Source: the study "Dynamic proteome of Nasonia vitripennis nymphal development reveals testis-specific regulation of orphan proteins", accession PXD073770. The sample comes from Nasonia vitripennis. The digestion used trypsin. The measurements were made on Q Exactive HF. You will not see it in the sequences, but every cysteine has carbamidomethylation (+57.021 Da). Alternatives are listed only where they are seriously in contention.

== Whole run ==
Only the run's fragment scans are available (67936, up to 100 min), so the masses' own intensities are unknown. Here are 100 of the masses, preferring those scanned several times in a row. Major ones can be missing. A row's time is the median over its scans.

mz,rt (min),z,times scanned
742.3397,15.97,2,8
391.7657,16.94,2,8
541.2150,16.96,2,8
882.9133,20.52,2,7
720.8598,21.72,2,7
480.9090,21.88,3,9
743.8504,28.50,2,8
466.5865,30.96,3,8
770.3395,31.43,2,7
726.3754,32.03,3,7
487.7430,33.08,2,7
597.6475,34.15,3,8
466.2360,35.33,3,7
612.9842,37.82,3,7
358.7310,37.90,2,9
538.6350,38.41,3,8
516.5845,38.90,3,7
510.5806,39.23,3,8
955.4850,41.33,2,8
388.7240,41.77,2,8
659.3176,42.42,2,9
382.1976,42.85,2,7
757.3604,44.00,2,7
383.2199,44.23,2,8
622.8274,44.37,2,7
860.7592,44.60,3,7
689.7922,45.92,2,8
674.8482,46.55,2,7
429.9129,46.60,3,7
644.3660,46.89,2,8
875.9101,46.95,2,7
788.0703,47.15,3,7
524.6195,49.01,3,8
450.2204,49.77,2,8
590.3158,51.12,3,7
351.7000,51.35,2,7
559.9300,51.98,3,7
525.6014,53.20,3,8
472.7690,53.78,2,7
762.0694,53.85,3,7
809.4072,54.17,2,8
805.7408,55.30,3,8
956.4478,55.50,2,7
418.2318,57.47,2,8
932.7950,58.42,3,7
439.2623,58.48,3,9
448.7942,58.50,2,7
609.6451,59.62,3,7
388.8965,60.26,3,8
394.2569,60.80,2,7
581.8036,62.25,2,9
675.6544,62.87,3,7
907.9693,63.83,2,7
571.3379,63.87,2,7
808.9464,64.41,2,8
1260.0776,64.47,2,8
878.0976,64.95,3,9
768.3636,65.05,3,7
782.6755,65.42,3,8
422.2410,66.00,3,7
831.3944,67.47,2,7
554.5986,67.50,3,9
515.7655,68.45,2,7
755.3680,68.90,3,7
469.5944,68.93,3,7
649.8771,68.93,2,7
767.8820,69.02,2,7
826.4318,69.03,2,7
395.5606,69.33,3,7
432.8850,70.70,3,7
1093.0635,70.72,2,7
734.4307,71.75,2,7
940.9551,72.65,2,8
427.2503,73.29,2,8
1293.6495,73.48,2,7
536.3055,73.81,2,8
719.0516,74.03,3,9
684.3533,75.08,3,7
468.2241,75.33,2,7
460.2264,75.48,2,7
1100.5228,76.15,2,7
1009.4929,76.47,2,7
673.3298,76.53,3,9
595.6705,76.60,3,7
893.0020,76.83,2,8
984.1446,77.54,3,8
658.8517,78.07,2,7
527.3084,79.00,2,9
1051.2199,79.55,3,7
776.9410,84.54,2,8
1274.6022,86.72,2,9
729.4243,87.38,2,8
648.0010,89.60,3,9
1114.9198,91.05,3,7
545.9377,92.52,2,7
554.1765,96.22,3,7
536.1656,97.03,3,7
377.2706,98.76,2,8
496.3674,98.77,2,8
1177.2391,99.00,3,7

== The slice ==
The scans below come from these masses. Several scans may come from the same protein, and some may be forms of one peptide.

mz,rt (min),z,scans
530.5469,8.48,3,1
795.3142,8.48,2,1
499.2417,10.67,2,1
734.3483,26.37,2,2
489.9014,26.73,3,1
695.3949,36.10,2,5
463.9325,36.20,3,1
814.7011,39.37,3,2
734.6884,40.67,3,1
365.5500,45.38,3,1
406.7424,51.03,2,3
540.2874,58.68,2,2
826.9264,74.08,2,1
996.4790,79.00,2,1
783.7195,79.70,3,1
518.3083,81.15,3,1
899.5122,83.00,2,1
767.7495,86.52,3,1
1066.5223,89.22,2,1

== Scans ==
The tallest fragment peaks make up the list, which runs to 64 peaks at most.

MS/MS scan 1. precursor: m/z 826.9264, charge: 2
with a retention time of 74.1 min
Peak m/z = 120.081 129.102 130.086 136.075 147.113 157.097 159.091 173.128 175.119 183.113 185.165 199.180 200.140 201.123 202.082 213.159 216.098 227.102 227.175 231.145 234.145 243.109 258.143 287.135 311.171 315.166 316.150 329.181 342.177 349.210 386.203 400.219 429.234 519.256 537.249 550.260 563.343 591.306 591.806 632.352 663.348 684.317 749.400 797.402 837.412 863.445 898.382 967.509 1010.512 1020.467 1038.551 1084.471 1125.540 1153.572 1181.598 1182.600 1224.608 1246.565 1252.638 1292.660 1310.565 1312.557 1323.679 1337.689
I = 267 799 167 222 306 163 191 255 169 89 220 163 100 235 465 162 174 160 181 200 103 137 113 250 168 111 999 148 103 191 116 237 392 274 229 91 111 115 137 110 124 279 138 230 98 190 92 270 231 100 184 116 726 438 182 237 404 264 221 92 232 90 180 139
Sequence: SDILVDFNGETITTK
Conf.: very strong
Protein: Uncharacterized protein (A0A7M7IMK8)
Fragment ions: 120.081 = F immonium | 129.102 = y1-H2O | 130.086 = y1-NH3 | 147.113 = y1 | 316.150 = b3 | 349.210 = y3 | 429.234 = b4 | 563.343 = y5 | 749.400 = y7 | 863.445 = y8 | 1010.512 = y9 | 1125.540 = y10 | 1224.608 = y11 | 1337.689 = y12
Probable co-eluting peptide: ISQAVDAGIIFSTDSK [z=2] - 201.123 = b2 | 234.145 = y2 | 329.181 = b3 | 400.219 = b4 | 537.249 = y5 | 684.317 = y6 | 797.402 = y7 | 967.509 = y9 | 1038.551 = y10 | 1153.572 = y11 | 1252.638 = y12 | 1323.679 = y13

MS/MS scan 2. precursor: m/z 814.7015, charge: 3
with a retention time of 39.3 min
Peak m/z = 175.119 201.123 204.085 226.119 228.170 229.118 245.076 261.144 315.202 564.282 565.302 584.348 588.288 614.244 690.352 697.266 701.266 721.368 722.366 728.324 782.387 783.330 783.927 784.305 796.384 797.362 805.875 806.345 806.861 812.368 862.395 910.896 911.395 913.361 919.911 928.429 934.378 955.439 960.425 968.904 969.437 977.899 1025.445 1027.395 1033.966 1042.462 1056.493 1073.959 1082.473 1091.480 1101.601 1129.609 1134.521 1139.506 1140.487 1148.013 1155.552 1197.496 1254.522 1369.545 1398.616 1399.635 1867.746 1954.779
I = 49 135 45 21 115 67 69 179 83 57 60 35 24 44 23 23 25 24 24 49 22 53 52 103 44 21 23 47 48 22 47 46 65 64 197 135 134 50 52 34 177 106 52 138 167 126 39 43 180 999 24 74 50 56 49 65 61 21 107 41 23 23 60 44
Sequence: VKSPSGGAEDGGINESHTDVEDIE
Conf.: strong
Protein: Uncharacterized protein (A0A7M7IMK8)
Fragment ions: 201.123 = VE-CO internal | 228.170 = b2 | 229.118 = VE internal | 245.076 = ED internal | 261.144 = y2 | 315.202 = b3 | 796.384 = b9-NH3 | 806.345 = y15-H2O++ | 862.395 = b18++ | 910.896 = b19-H2O++ | 911.395 = b10-NH3 | 919.911 = b19++ | 928.429 = b10 | 960.425 = b20-H2O++ | 969.437 = b20++ | 1025.445 = b12-NH3 | 1033.966 = b21++ | 1042.462 = b12 | 1082.473 = b22-H2O++ | 1091.480 = b22++ | 1139.506 = b23-NH3++ | 1148.013 = b23++ | 1155.552 = b13

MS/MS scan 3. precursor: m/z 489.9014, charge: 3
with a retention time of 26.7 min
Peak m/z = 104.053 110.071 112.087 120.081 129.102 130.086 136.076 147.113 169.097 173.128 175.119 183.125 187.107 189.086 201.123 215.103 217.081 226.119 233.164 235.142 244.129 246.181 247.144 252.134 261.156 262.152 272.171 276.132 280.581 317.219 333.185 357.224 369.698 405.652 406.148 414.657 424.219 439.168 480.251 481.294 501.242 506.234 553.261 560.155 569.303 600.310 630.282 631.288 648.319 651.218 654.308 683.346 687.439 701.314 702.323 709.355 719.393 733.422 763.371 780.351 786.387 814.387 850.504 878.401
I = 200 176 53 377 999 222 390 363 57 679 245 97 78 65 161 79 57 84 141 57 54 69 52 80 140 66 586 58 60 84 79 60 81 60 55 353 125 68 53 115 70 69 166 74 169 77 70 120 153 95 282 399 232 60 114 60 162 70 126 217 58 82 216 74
Sequence: SIRPDNMTEYNK
Conf.: very strong
Protein: Histone deacetylase (A0A7M6UDB5)
Fragment ions: 104.053 = M immonium | 112.087 = R-NH3 immonium | 129.102 = y1-H2O | 130.086 = y1-NH3 | 136.076 = Y immonium | 147.113 = y1 | 173.128 = a2 | 201.123 = b2 | 244.129 = y2-NH3 | 261.156 = y2 | 357.224 = b3 | 424.219 = y3 | 553.261 = y4 | 569.303 = b5 | 654.308 = y5 | 683.346 = b6 | 786.387 = a7 | 814.387 = b7
Probable co-eluting peptide: VDYVNDPR [z=2] - 175.119 = y1 | 215.103 = b2 | 272.171 = y2 | 501.242 = y4 | 600.310 = y5 | 763.371 = y6 | 878.401 = y7

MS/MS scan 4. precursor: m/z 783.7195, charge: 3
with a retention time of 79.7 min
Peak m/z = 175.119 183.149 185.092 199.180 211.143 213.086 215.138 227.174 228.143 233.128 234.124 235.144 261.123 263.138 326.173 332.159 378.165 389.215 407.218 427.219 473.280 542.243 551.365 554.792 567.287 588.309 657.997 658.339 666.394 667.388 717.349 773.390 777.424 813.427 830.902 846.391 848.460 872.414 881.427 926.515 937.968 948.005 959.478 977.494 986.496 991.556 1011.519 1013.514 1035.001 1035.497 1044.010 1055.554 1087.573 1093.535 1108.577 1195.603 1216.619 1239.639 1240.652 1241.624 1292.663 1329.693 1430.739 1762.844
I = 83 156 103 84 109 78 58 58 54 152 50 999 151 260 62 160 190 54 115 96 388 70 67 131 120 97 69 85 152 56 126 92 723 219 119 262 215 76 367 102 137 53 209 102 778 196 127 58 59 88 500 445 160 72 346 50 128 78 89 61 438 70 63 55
Sequence: YVDPLTDDTLEKIEEDGIQR
Conf.: very strong
Protein: Ferrochelatase (100119423, A0A7M7G4K2)
Fragment ions: 175.119 = y1 | 183.149 = PL-CO internal | 185.092 = DP-CO internal | 211.143 = PL internal | 213.086 = DP internal | 215.138 = LT internal | 235.144 = a2 | 263.138 = b2 | 326.173 = DPL internal | 378.165 = b3 | 427.219 = DPLT internal | 473.280 = y4 | 542.243 = PLTDD internal | 657.997 = y17+++ | 717.349 = y6 | 773.390 = y13++ | 830.902 = y14++ | 846.391 = y7 | 872.414 = b15-H2O++ | 881.427 = b15++ | 937.968 = y16++ | 959.478 = y8 | 977.494 = y17-H2O++ | 986.496 = y17++ | 1035.001 = y18-H2O++ | 1035.497 = y18-NH3++ | 1044.010 = y18++ | 1087.573 = y9 | 1093.535 = y19++ | 1216.619 = y10 | 1329.693 = y11 | 1430.739 = y12
Probable co-eluting peptide: ARPLLDM(ox)LEPSPYAPISAFSR [z=3] - 228.143 = b2 | 551.365 = b5 | 567.287 = y5 | 666.394 = b6 | 777.424 = y7 | 813.427 = b7 | 848.460 = y8 | 926.515 = b8 | 1011.519 = y9 | 1055.554 = b9 | 1108.577 = y10 | 1195.603 = y11 | 1239.639 = b11 | 1292.663 = y12

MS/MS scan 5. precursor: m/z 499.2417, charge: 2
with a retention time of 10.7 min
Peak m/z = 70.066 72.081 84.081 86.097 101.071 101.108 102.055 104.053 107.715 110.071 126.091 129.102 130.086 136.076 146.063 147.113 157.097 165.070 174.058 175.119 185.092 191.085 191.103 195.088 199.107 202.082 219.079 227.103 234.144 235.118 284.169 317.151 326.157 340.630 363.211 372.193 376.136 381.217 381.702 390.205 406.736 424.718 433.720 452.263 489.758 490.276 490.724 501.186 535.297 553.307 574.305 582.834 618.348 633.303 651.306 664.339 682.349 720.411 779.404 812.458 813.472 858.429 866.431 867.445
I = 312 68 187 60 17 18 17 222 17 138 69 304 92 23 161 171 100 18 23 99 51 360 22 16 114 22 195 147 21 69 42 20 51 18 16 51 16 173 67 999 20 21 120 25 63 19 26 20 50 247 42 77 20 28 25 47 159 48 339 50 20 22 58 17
Sequence: MSPETAPHK
Conf.: very strong
Protein: Ferrochelatase (100119423, A0A7M7G4K2)
Fragment ions: 70.066 = P immonium | 84.081 = K-NH3 immonium | 101.108 = K immonium | 102.055 = E immonium | 104.053 = M immonium | 110.071 = H immonium | 129.102 = y1-H2O | 130.086 = y1-NH3 | 147.113 = y1 | 157.097 = SP-CO internal | 185.092 = SP internal | 191.085 = a2 | 199.107 = PE-CO internal | 219.079 = b2 | 227.103 = PE internal | 235.118 = PH internal | 284.169 = y2 | 363.211 = y3-H2O | 381.217 = y3 | 390.205 = y7++ | 424.718 = y8-H2O++ | 433.720 = y8++ | 452.263 = y4 | 490.724 = p-NH3++ | 535.297 = y5-H2O | 553.307 = y5 | 664.339 = y6-H2O | 682.349 = y6 | 779.404 = y7 | 866.431 = y8

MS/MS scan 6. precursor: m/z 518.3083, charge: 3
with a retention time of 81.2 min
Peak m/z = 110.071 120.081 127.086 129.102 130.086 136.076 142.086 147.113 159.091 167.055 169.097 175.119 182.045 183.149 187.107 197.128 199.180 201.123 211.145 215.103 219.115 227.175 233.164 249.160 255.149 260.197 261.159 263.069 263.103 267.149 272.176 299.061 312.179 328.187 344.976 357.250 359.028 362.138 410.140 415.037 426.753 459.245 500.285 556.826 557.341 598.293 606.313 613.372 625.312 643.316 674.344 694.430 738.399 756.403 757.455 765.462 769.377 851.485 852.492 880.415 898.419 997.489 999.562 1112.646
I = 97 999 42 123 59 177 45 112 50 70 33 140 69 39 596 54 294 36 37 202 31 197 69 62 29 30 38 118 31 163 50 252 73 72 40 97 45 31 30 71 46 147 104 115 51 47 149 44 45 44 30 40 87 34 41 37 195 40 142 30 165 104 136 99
Sequence: DVIILFSAHSLPLK
Conf.: very strong
Protein: Ferrochelatase (100119423, A0A7M7G4K2)
Fragment ions: 110.071 = H immonium | 120.081 = F immonium | 129.102 = y1-H2O | 130.086 = y1-NH3 | 147.113 = y1 | 183.149 = LP-CO internal | 187.107 = a2 | 199.180 = II-CO internal | 201.123 = SL internal | 211.145 = LP internal | 215.103 = b2 | 227.175 = II internal | 233.164 = LF-CO internal | 260.197 = y2 | 261.159 = LF internal | 328.187 = b3 | 357.250 = y3 | 426.753 = y8++ | 500.285 = y9++ | 556.826 = y10++ | 613.372 = y11++ | 694.430 = y6 | 765.462 = y7 | 852.492 = y8 | 999.562 = y9 | 1112.646 = y10
Probable co-eluting peptide: FFDM(ox)VEYFFHR [z=3] - 175.119 = y1 | 312.179 = y2 | 459.245 = y3 | 606.313 = y4 | 769.377 = y5 | 898.419 = y6 | 997.489 = y7

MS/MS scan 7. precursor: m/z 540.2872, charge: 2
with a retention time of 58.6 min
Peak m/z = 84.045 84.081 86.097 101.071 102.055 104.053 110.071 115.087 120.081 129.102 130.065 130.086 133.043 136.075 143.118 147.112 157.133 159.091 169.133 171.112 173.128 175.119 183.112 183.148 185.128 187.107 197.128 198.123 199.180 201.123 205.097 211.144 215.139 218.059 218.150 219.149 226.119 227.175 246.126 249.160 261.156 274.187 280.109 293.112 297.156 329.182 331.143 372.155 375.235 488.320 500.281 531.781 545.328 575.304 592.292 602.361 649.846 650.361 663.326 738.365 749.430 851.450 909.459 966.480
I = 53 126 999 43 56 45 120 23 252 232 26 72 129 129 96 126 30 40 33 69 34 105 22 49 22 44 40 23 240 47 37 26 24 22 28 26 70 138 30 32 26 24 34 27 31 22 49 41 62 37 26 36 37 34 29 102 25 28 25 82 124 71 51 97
Sequence: LGCFNLTVR
Conf.: very strong
Protein: Histone deacetylase (A0A7M6UDB5)
Fragment ions: 86.097 = L/I immonium | 120.081 = F immonium | 133.043 = C(cam) immonium | 143.118 = a2 | 171.112 = b2 | 173.128 = TV-CO internal | 175.119 = y1 | 183.112 = TV-H2O internal | 197.128 = LT-H2O internal | 201.123 = TV internal | 215.139 = LT internal | 218.059 = GC internal | 274.187 = y2 | 329.182 = NLT internal | 331.143 = b3 | 375.235 = y3 | 488.320 = y4 | 602.361 = y5 | 749.430 = y6 | 909.459 = y7 | 966.480 = y8

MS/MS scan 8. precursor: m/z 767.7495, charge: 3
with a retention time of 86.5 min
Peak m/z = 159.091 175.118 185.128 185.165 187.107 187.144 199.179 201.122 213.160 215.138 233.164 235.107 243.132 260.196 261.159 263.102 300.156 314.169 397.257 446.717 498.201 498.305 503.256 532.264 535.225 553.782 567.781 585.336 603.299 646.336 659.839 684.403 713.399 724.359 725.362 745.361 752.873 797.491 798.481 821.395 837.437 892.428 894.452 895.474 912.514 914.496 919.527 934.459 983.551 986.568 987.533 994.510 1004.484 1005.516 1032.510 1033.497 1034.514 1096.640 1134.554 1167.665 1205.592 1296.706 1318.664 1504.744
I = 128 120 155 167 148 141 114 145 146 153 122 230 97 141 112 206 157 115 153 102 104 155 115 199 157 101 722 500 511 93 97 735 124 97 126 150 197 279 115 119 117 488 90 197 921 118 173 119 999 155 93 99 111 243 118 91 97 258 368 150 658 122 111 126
Sequence: APNDHPLFIEALADIVSTHLK
Conf.: very strong
Protein: Ferrochelatase (100119423, A0A7M7G4K2)
Fragment ions: 185.128 = AL internal | 185.165 = IV-CO internal | 187.107 = VS internal | 213.160 = IV internal | 215.138 = IE-CO internal | 233.164 = LF-CO internal | 243.132 = IE internal | 260.196 = y2 | 261.159 = LF internal | 300.156 = LAD internal | 314.169 = IEA internal | 397.257 = y3 | 446.717 = b8++ | 498.305 = y4 | 503.256 = b9++ | 535.225 = b5 | 567.781 = b10++ | 585.336 = y5 | 603.299 = b11++ | 659.839 = b12++ | 684.403 = y6 | 745.361 = b7 | 752.873 = b14++ | 797.491 = y7 | 892.428 = b8 | 895.474 = y8-NH3 | 912.514 = y8 | 983.551 = y9 | 1005.516 = b9 | 1096.640 = y10 | 1134.554 = b10 | 1167.665 = y11 | 1205.592 = b11 | 1296.706 = y12 | 1318.664 = b12 | 1504.744 = b14

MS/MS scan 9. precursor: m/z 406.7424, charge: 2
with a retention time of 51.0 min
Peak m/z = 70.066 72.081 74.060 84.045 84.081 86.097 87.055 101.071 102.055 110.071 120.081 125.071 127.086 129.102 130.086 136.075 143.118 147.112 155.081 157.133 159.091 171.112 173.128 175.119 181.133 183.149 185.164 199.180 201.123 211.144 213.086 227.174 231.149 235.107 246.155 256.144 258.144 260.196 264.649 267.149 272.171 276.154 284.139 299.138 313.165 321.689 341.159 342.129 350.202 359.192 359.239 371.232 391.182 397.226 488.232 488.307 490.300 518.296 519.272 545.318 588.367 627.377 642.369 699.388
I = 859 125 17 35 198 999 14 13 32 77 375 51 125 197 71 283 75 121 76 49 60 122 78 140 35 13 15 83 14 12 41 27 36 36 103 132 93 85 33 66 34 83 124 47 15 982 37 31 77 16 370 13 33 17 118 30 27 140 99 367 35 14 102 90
Sequence: LGPWIAR
Conf.: very strong
Protein: Ferrochelatase (100119423, A0A7M7G4K2)
Fragment ions: 70.066 = P immonium | 86.097 = L/I immonium | 127.086 = GP-CO internal | 143.118 = a2 | 155.081 = GP internal | 159.091 = W immonium | 171.112 = b2 | 175.119 = y1 | 246.155 = y2 | 256.144 = PW-CO internal | 264.649 = y4-NH3++ | 284.139 = PW internal | 321.689 = y5++ | 341.159 = GPW internal | 350.202 = y6++ | 359.239 = y3 | 545.318 = y4 | 642.369 = y5 | 699.388 = y6

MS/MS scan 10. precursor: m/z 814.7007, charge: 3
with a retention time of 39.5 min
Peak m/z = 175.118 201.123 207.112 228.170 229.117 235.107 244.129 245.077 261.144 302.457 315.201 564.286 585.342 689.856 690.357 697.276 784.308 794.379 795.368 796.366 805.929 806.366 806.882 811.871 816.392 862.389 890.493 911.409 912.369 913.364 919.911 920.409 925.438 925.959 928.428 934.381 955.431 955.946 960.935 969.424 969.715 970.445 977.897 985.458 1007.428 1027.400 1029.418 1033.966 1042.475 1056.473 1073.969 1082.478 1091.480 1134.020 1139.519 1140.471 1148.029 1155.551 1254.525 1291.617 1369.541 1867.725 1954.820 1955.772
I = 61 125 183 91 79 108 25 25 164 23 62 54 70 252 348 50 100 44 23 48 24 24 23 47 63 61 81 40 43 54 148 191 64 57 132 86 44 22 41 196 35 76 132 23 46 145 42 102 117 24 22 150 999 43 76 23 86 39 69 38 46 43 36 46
Same precursor as scan 2 and at about the same time. Shared peaks include that scan's b12, b13, b18++, b19++, b21++, b22++, b23++ and y2.
Sequence: VKSPSGGAEDGGINESHTDVEDIE
Conf.: very strong
Protein: Uncharacterized protein (A0A7M7IMK8)
Fragment ions: 201.123 = VE-CO internal | 228.170 = b2 | 229.117 = VE internal | 245.077 = ED internal | 261.144 = y2 | 315.201 = b3 | 811.871 = b17++ | 862.389 = b18++ | 911.409 = b10-NH3 | 919.911 = b19++ | 920.409 = b19++ isotope | 928.428 = b10 | 960.935 = b20-NH3++ | 985.458 = b11 | 1033.966 = b21++ | 1042.475 = b12 | 1082.478 = b22-H2O++ | 1091.480 = b22++ | 1139.519 = b23-NH3++ | 1148.029 = b23++ | 1155.551 = b13

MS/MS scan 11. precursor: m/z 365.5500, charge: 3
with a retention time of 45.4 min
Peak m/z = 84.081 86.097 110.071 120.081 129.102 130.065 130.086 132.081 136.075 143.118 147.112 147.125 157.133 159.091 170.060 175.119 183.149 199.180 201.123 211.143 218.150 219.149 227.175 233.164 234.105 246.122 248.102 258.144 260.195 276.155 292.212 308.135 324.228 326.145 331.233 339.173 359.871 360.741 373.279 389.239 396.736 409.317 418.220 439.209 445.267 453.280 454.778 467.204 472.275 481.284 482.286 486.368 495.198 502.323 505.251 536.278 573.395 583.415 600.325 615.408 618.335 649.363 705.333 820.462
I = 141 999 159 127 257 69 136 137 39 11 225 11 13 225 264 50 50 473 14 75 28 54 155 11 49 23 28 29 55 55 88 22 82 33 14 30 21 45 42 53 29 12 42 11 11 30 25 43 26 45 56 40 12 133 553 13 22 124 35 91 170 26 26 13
Sequence: WSTHPLLIK
Conf.: very strong
Protein: Ferrochelatase (100119423, A0A7M7G4K2)
Fragment ions: 84.081 = K-NH3 immonium | 86.097 = L/I immonium | 110.071 = H immonium | 129.102 = y1-H2O | 130.086 = y1-NH3 | 147.112 = y1 | 159.091 = W immonium | 246.122 = a2 | 260.195 = y2 | 292.212 = y5++ | 308.135 = STH-H2O internal | 324.228 = PLL internal | 326.145 = STH internal | 359.871 = p-NH3+++ | 360.741 = y6++ | 373.279 = y3 | 418.220 = b7++ | 454.778 = y8++ | 486.368 = y4 | 583.415 = y5

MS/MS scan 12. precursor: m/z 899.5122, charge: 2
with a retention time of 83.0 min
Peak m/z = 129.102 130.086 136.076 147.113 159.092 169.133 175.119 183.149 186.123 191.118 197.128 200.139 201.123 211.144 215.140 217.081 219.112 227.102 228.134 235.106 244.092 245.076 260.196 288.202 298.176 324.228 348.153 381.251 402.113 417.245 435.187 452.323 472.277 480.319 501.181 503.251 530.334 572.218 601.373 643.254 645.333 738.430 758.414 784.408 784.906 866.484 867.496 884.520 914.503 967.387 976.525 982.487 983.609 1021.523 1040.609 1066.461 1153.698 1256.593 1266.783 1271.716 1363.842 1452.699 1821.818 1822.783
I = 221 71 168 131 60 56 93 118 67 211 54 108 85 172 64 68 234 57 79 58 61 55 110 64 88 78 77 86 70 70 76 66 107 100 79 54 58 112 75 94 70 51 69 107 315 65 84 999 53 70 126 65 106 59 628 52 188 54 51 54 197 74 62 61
Sequence: AFESPLLGVPSVALNGVK
Conf.: very strong
Protein: Gamma-interferon inducible lysosomal thiol reductase (100121049, A0A7M7G873)
Fragment ions: 129.102 = y1-H2O | 130.086 = y1-NH3 | 147.113 = y1 | 169.133 = VP-CO internal | 183.149 = PL-CO internal | 191.118 = a2 | 197.128 = VP internal | 200.139 = LN-CO internal | 211.144 = PL internal | 217.081 = ES internal | 219.112 = b2 | 228.134 = LN internal | 298.176 = SPL internal | 324.228 = PLL internal | 348.153 = b3 | 381.251 = PLLG internal | 417.245 = y4 | 435.187 = b4 | 480.319 = PLLGV internal | 530.334 = y5 | 601.373 = y6 | 645.333 = b6 | 758.414 = b7 | 867.496 = y9-NH3 | 884.520 = y9 | 914.503 = b9 | 1040.609 = y11 | 1153.698 = y12 | 1266.783 = y13 | 1363.842 = y14

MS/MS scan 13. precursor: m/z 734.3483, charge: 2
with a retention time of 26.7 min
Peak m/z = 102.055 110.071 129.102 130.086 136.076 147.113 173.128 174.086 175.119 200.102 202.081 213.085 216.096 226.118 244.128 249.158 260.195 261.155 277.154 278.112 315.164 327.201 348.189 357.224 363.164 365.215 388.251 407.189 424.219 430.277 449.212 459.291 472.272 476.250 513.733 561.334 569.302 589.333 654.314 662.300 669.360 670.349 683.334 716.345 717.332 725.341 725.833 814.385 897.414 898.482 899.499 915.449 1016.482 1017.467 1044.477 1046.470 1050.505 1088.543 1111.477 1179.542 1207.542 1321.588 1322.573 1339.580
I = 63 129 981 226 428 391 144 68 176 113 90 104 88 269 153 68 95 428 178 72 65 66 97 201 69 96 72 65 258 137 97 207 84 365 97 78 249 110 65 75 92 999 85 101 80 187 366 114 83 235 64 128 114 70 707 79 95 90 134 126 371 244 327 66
Same neutral mass as scan 3, at another charge and at about the same time. The peaks in common include that scan's b3, b5, b7, y1, y2, y3 and y5.
Sequence: SIRPDNMTEYNK
Conf.: very strong
Protein: Histone deacetylase (A0A7M6UDB5)
Fragment ions: 102.055 = E immonium | 129.102 = y1-H2O | 130.086 = y1-NH3 | 136.076 = Y immonium | 147.113 = y1 | 173.128 = a2 | 213.085 = PD internal | 244.128 = y2-NH3 | 261.155 = y2 | 278.112 = YN internal | 357.224 = b3 | 407.189 = y3-NH3 | 424.219 = y3 | 449.212 = b8-H2O++ | 513.733 = b9-H2O++ | 569.302 = b5 | 654.314 = y5 | 725.341 = p-H2O++ | 725.833 = p-NH3++ | 814.385 = b7 | 897.414 = b8-H2O | 1016.482 = a9 | 1044.477 = b9 | 1111.477 = y9 | 1179.542 = a10 | 1207.542 = b10 | 1321.588 = b11

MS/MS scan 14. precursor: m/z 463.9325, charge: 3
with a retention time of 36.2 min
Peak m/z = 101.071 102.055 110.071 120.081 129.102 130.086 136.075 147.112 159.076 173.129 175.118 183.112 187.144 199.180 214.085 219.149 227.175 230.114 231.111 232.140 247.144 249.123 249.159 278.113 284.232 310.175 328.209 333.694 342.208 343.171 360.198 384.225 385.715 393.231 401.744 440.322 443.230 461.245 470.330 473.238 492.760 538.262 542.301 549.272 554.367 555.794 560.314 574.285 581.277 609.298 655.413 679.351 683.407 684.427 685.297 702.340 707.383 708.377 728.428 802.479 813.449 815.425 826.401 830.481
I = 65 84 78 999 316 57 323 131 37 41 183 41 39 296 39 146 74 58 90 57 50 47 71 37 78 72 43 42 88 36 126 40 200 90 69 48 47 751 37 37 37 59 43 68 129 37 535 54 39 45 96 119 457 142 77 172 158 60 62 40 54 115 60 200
Sequence: KYQEIGGGSPILK
Conf.: strong
Protein: Ferrochelatase (100119423, A0A7M7G4K2)
Fragment ions: 101.071 = Q immonium | 102.055 = E immonium | 129.102 = y1-H2O | 130.086 = y1-NH3 | 136.075 = Y immonium | 147.112 = y1 | 187.144 = y3++ | 470.330 = y4 | 702.340 = b6-NH3 | 728.428 = y8

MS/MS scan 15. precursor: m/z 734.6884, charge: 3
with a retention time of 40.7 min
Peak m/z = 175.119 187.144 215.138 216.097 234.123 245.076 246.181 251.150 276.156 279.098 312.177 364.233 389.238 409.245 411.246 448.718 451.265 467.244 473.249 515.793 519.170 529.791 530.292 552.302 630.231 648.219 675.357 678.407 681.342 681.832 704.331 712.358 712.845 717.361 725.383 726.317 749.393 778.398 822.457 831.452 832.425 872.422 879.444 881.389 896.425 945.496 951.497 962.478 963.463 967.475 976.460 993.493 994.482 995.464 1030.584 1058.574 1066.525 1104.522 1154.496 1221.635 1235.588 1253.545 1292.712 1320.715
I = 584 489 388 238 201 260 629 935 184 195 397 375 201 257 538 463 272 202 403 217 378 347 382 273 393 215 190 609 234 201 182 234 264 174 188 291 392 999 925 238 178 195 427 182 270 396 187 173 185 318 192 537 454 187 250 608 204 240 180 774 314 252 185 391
Sequence: LHISPSNM(ox)ANQNTPEYLEK
Conf.: very strong
Protein: Histone deacetylase (A0A7M6UDB5)
Fragment ions: 251.150 = b2 | 276.156 = y2 | 364.233 = b3 | 389.238 = y3 | 448.718 = b8++ | 451.265 = b4 | 552.302 = y4 | 681.342 = y5 | 704.331 = b13-NH3++ | 712.845 = b13++ | 749.393 = b7 | 778.398 = y6 | 832.425 = b8-CH4SO | 879.444 = y7 | 896.425 = b8 | 967.475 = b9 | 976.460 = y17++ | 993.493 = y8 | 1104.522 = y9-NH3 | 1235.588 = y10
Probable co-eluting peptide: LNRYQGVNLYVK [z=2] - 246.181 = y2 | 409.245 = y3 | 675.357 = b5 | 831.452 = b7 | 1058.574 = b9 | 1221.635 = b10

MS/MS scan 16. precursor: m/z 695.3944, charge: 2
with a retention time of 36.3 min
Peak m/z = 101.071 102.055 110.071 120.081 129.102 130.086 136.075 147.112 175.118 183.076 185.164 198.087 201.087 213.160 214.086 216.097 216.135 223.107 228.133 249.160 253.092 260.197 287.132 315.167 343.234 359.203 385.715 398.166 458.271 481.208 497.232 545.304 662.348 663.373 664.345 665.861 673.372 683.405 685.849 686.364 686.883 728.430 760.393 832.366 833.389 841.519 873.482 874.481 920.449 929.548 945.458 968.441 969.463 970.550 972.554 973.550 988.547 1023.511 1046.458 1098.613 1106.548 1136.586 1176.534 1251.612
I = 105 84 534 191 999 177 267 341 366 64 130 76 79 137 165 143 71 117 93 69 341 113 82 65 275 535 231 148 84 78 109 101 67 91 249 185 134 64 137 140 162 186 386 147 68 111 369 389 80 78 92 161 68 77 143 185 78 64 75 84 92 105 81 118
Sequence: KYQEIGGGSPILK
Conf.: strong
Protein: Ferrochelatase (100119423, A0A7M7G4K2)
Fragment ions: 101.071 = Q immonium | 102.055 = E immonium | 129.102 = y1-H2O | 130.086 = y1-NH3 | 136.075 = Y immonium | 147.112 = y1 | 260.197 = y2 | 662.348 = b5 | 686.883 = p-NH3++ | 728.430 = y8 | 841.519 = y9 | 920.449 = b9 | 970.550 = y10 | 1098.613 = y11

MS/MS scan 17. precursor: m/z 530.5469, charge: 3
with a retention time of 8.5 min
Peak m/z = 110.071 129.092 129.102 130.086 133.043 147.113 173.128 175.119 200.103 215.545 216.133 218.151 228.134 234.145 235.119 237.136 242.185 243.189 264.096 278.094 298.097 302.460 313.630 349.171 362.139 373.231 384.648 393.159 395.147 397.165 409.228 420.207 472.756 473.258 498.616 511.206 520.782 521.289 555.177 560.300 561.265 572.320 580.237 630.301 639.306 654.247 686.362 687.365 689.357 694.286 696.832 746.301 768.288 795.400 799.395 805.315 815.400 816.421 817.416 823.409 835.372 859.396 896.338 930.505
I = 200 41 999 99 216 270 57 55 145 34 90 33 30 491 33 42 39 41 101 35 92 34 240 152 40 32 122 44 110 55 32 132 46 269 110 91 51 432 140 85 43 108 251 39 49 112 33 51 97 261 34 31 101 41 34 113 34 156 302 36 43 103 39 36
Sequence: CPHCVNQNCADSK
Conf.: very strong
Protein: Ferrochelatase (100119423, A0A7M7G4K2)
Fragment ions: 110.071 = H immonium | 129.102 = y1-H2O | 130.086 = y1-NH3 | 133.043 = a1 | 147.113 = y1 | 216.133 = y2-H2O | 234.145 = y2 | 278.094 = b4++ | 349.171 = y3 | 384.648 = b6++ | 395.147 = b3 | 397.165 = HCV internal | 420.207 = y4 | 511.206 = HCVN internal | 555.177 = b4 | 580.237 = y5 | 654.247 = b5 | 694.286 = y6 | 768.288 = b6 | 805.315 = y7-NH3 | 896.338 = b7

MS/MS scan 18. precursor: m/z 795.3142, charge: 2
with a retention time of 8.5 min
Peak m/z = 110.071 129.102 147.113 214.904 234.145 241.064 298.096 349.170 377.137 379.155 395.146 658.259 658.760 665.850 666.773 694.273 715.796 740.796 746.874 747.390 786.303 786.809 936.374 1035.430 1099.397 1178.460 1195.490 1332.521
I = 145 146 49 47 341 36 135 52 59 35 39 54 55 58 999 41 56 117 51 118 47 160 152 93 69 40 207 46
Same neutral mass as scan 17, in a different charge state and at about the same time. Shared peaks include that scan's b3, y1, y2, y3 and y6.
Sequence: CPHCVNQNCADSK
Conf.: very strong
Protein: Ferrochelatase (100119423, A0A7M7G4K2)
Fragment ions: 110.071 = H immonium | 129.102 = y1-H2O | 147.113 = y1 | 234.145 = y2 | 298.096 = HC internal | 349.170 = y3 | 377.137 = b3-H2O | 395.146 = b3 | 658.259 = y11-NH3++ | 658.760 = y11-NH3++ isotope | 666.773 = y11++ | 694.273 = y6 | 786.303 = p-H2O++ | 786.809 = p-NH3++ | 936.374 = y8 | 1178.460 = y10-NH3 | 1195.490 = y10 | 1332.521 = y11

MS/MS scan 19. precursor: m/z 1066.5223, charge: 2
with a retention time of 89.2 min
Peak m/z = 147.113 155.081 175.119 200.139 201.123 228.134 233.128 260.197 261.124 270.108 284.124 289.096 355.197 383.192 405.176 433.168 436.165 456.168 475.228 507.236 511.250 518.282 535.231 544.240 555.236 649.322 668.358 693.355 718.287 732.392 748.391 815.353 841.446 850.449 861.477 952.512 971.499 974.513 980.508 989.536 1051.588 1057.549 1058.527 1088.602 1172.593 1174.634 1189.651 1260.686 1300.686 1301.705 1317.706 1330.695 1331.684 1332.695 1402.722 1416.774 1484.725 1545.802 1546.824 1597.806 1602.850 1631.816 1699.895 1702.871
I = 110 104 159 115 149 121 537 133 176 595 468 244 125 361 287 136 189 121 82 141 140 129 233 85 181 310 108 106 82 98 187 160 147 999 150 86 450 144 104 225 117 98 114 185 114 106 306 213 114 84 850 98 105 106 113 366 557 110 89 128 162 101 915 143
Sequence: GDPYPGEVGATVQLVMEELK
Conf.: strong
Protein: Ferrochelatase (100119423, A0A7M7G4K2)
Fragment ions: 147.113 = y1 | 155.081 = PG internal | 200.139 = VQ-CO internal | 201.123 = TV internal | 228.134 = VQ internal | 233.128 = PY-CO internal | 260.197 = y2 | 261.124 = PY internal | 270.108 = b3 | 284.124 = PGE internal | 383.192 = PGEV internal | 405.176 = a4 | 433.168 = b4 | 511.250 = PGEVGA internal | 518.282 = y4 | 544.240 = PYPGE internal | 649.322 = y5 | 748.391 = y6 | 815.353 = b8 | 841.446 = y16-H2O++ | 850.449 = y16++ | 861.477 = y7 | 971.499 = y18-H2O++ | 980.508 = y18++ | 989.536 = y8 | 1088.602 = y9 | 1189.651 = y10 | 1260.686 = y11 | 1300.686 = y12-NH3 | 1317.706 = y12 | 1416.774 = y13 | 1602.850 = y15 | 1699.895 = y16

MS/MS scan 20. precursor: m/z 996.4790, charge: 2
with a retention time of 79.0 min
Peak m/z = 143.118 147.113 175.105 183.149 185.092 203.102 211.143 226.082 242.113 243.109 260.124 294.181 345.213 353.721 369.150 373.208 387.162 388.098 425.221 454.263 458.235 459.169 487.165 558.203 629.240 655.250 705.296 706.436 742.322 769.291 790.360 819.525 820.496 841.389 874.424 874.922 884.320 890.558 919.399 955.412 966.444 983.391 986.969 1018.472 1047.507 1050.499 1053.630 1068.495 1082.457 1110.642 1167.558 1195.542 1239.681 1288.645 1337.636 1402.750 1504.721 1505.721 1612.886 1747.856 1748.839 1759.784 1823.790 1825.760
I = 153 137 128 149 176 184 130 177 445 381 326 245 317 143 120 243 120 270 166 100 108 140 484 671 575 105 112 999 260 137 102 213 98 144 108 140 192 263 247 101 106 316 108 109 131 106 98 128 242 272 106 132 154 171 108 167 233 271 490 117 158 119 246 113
Sequence: unknown

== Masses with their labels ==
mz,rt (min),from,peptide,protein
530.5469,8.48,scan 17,CPHCVNQNCADSK,Ferrochelatase (A0A7M7G4K2)
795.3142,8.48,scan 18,CPHCVNQNCADSK,Ferrochelatase (A0A7M7G4K2)
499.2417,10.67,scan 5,MSPETAPHK,Ferrochelatase (A0A7M7G4K2)
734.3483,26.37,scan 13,SIRPDNMTEYNK,Histone deacetylase (A0A7M6UDB5)
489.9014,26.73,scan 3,SIRPDNMTEYNK,Histone deacetylase (A0A7M6UDB5)
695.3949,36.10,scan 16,KYQEIGGGSPILK,Ferrochelatase (A0A7M7G4K2)
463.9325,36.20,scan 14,KYQEIGGGSPILK,Ferrochelatase (A0A7M7G4K2)
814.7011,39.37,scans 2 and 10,VKSPSGGAEDGGINESHTDVEDIE,Uncharacterized protein (A0A7M7IMK8)
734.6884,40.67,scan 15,LHISPSNM(ox)ANQNTPEYLEK,Histone deacetylase (A0A7M6UDB5)
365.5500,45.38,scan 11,WSTHPLLIK,Ferrochelatase (A0A7M7G4K2)
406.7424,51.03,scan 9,LGPWIAR,Ferrochelatase (A0A7M7G4K2)
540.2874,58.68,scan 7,LGCFNLTVR,Histone deacetylase (A0A7M6UDB5)
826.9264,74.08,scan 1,SDILVDFNGETITTK,Uncharacterized protein (A0A7M7IMK8)
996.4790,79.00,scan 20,not assigned,-
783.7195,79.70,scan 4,YVDPLTDDTLEKIEEDGIQR,Ferrochelatase (A0A7M7G4K2)
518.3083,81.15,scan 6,DVIILFSAHSLPLK,Ferrochelatase (A0A7M7G4K2)
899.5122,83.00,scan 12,AFESPLLGVPSVALNGVK,Gamma-interferon inducible lysosomal thiol reductase (A0A7M7G873)
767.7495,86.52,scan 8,APNDHPLFIEALADIVSTHLK,Ferrochelatase (A0A7M7G4K2)
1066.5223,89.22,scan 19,GDPYPGEVGATVQLVMEELK,Ferrochelatase (A0A7M7G4K2)

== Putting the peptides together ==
- Scans 1, 2 and 10: 2 peptides of Uncharacterized protein (A0A7M7IMK8). These scans cover residues 183-197 and 283-306 of its 306 residues.
- Scans 3, 7, 13 and 15: 3 peptides of Histone deacetylase (A0A7M6UDB5). These scans cover residues 78-89, 271-279 and 343-361 of its 492 residues.
- Scans 4, 5, 6, 8, 9, 11, 14, 16, 17, 18 and 19: 9 peptides of Ferrochelatase (100119423, A0A7M7G4K2). These scans cover residues 81-87, 96-108, 124-132, 139-158, 201-209, 229-242, 247-266, 344-364 and 377-389 of its 398 residues.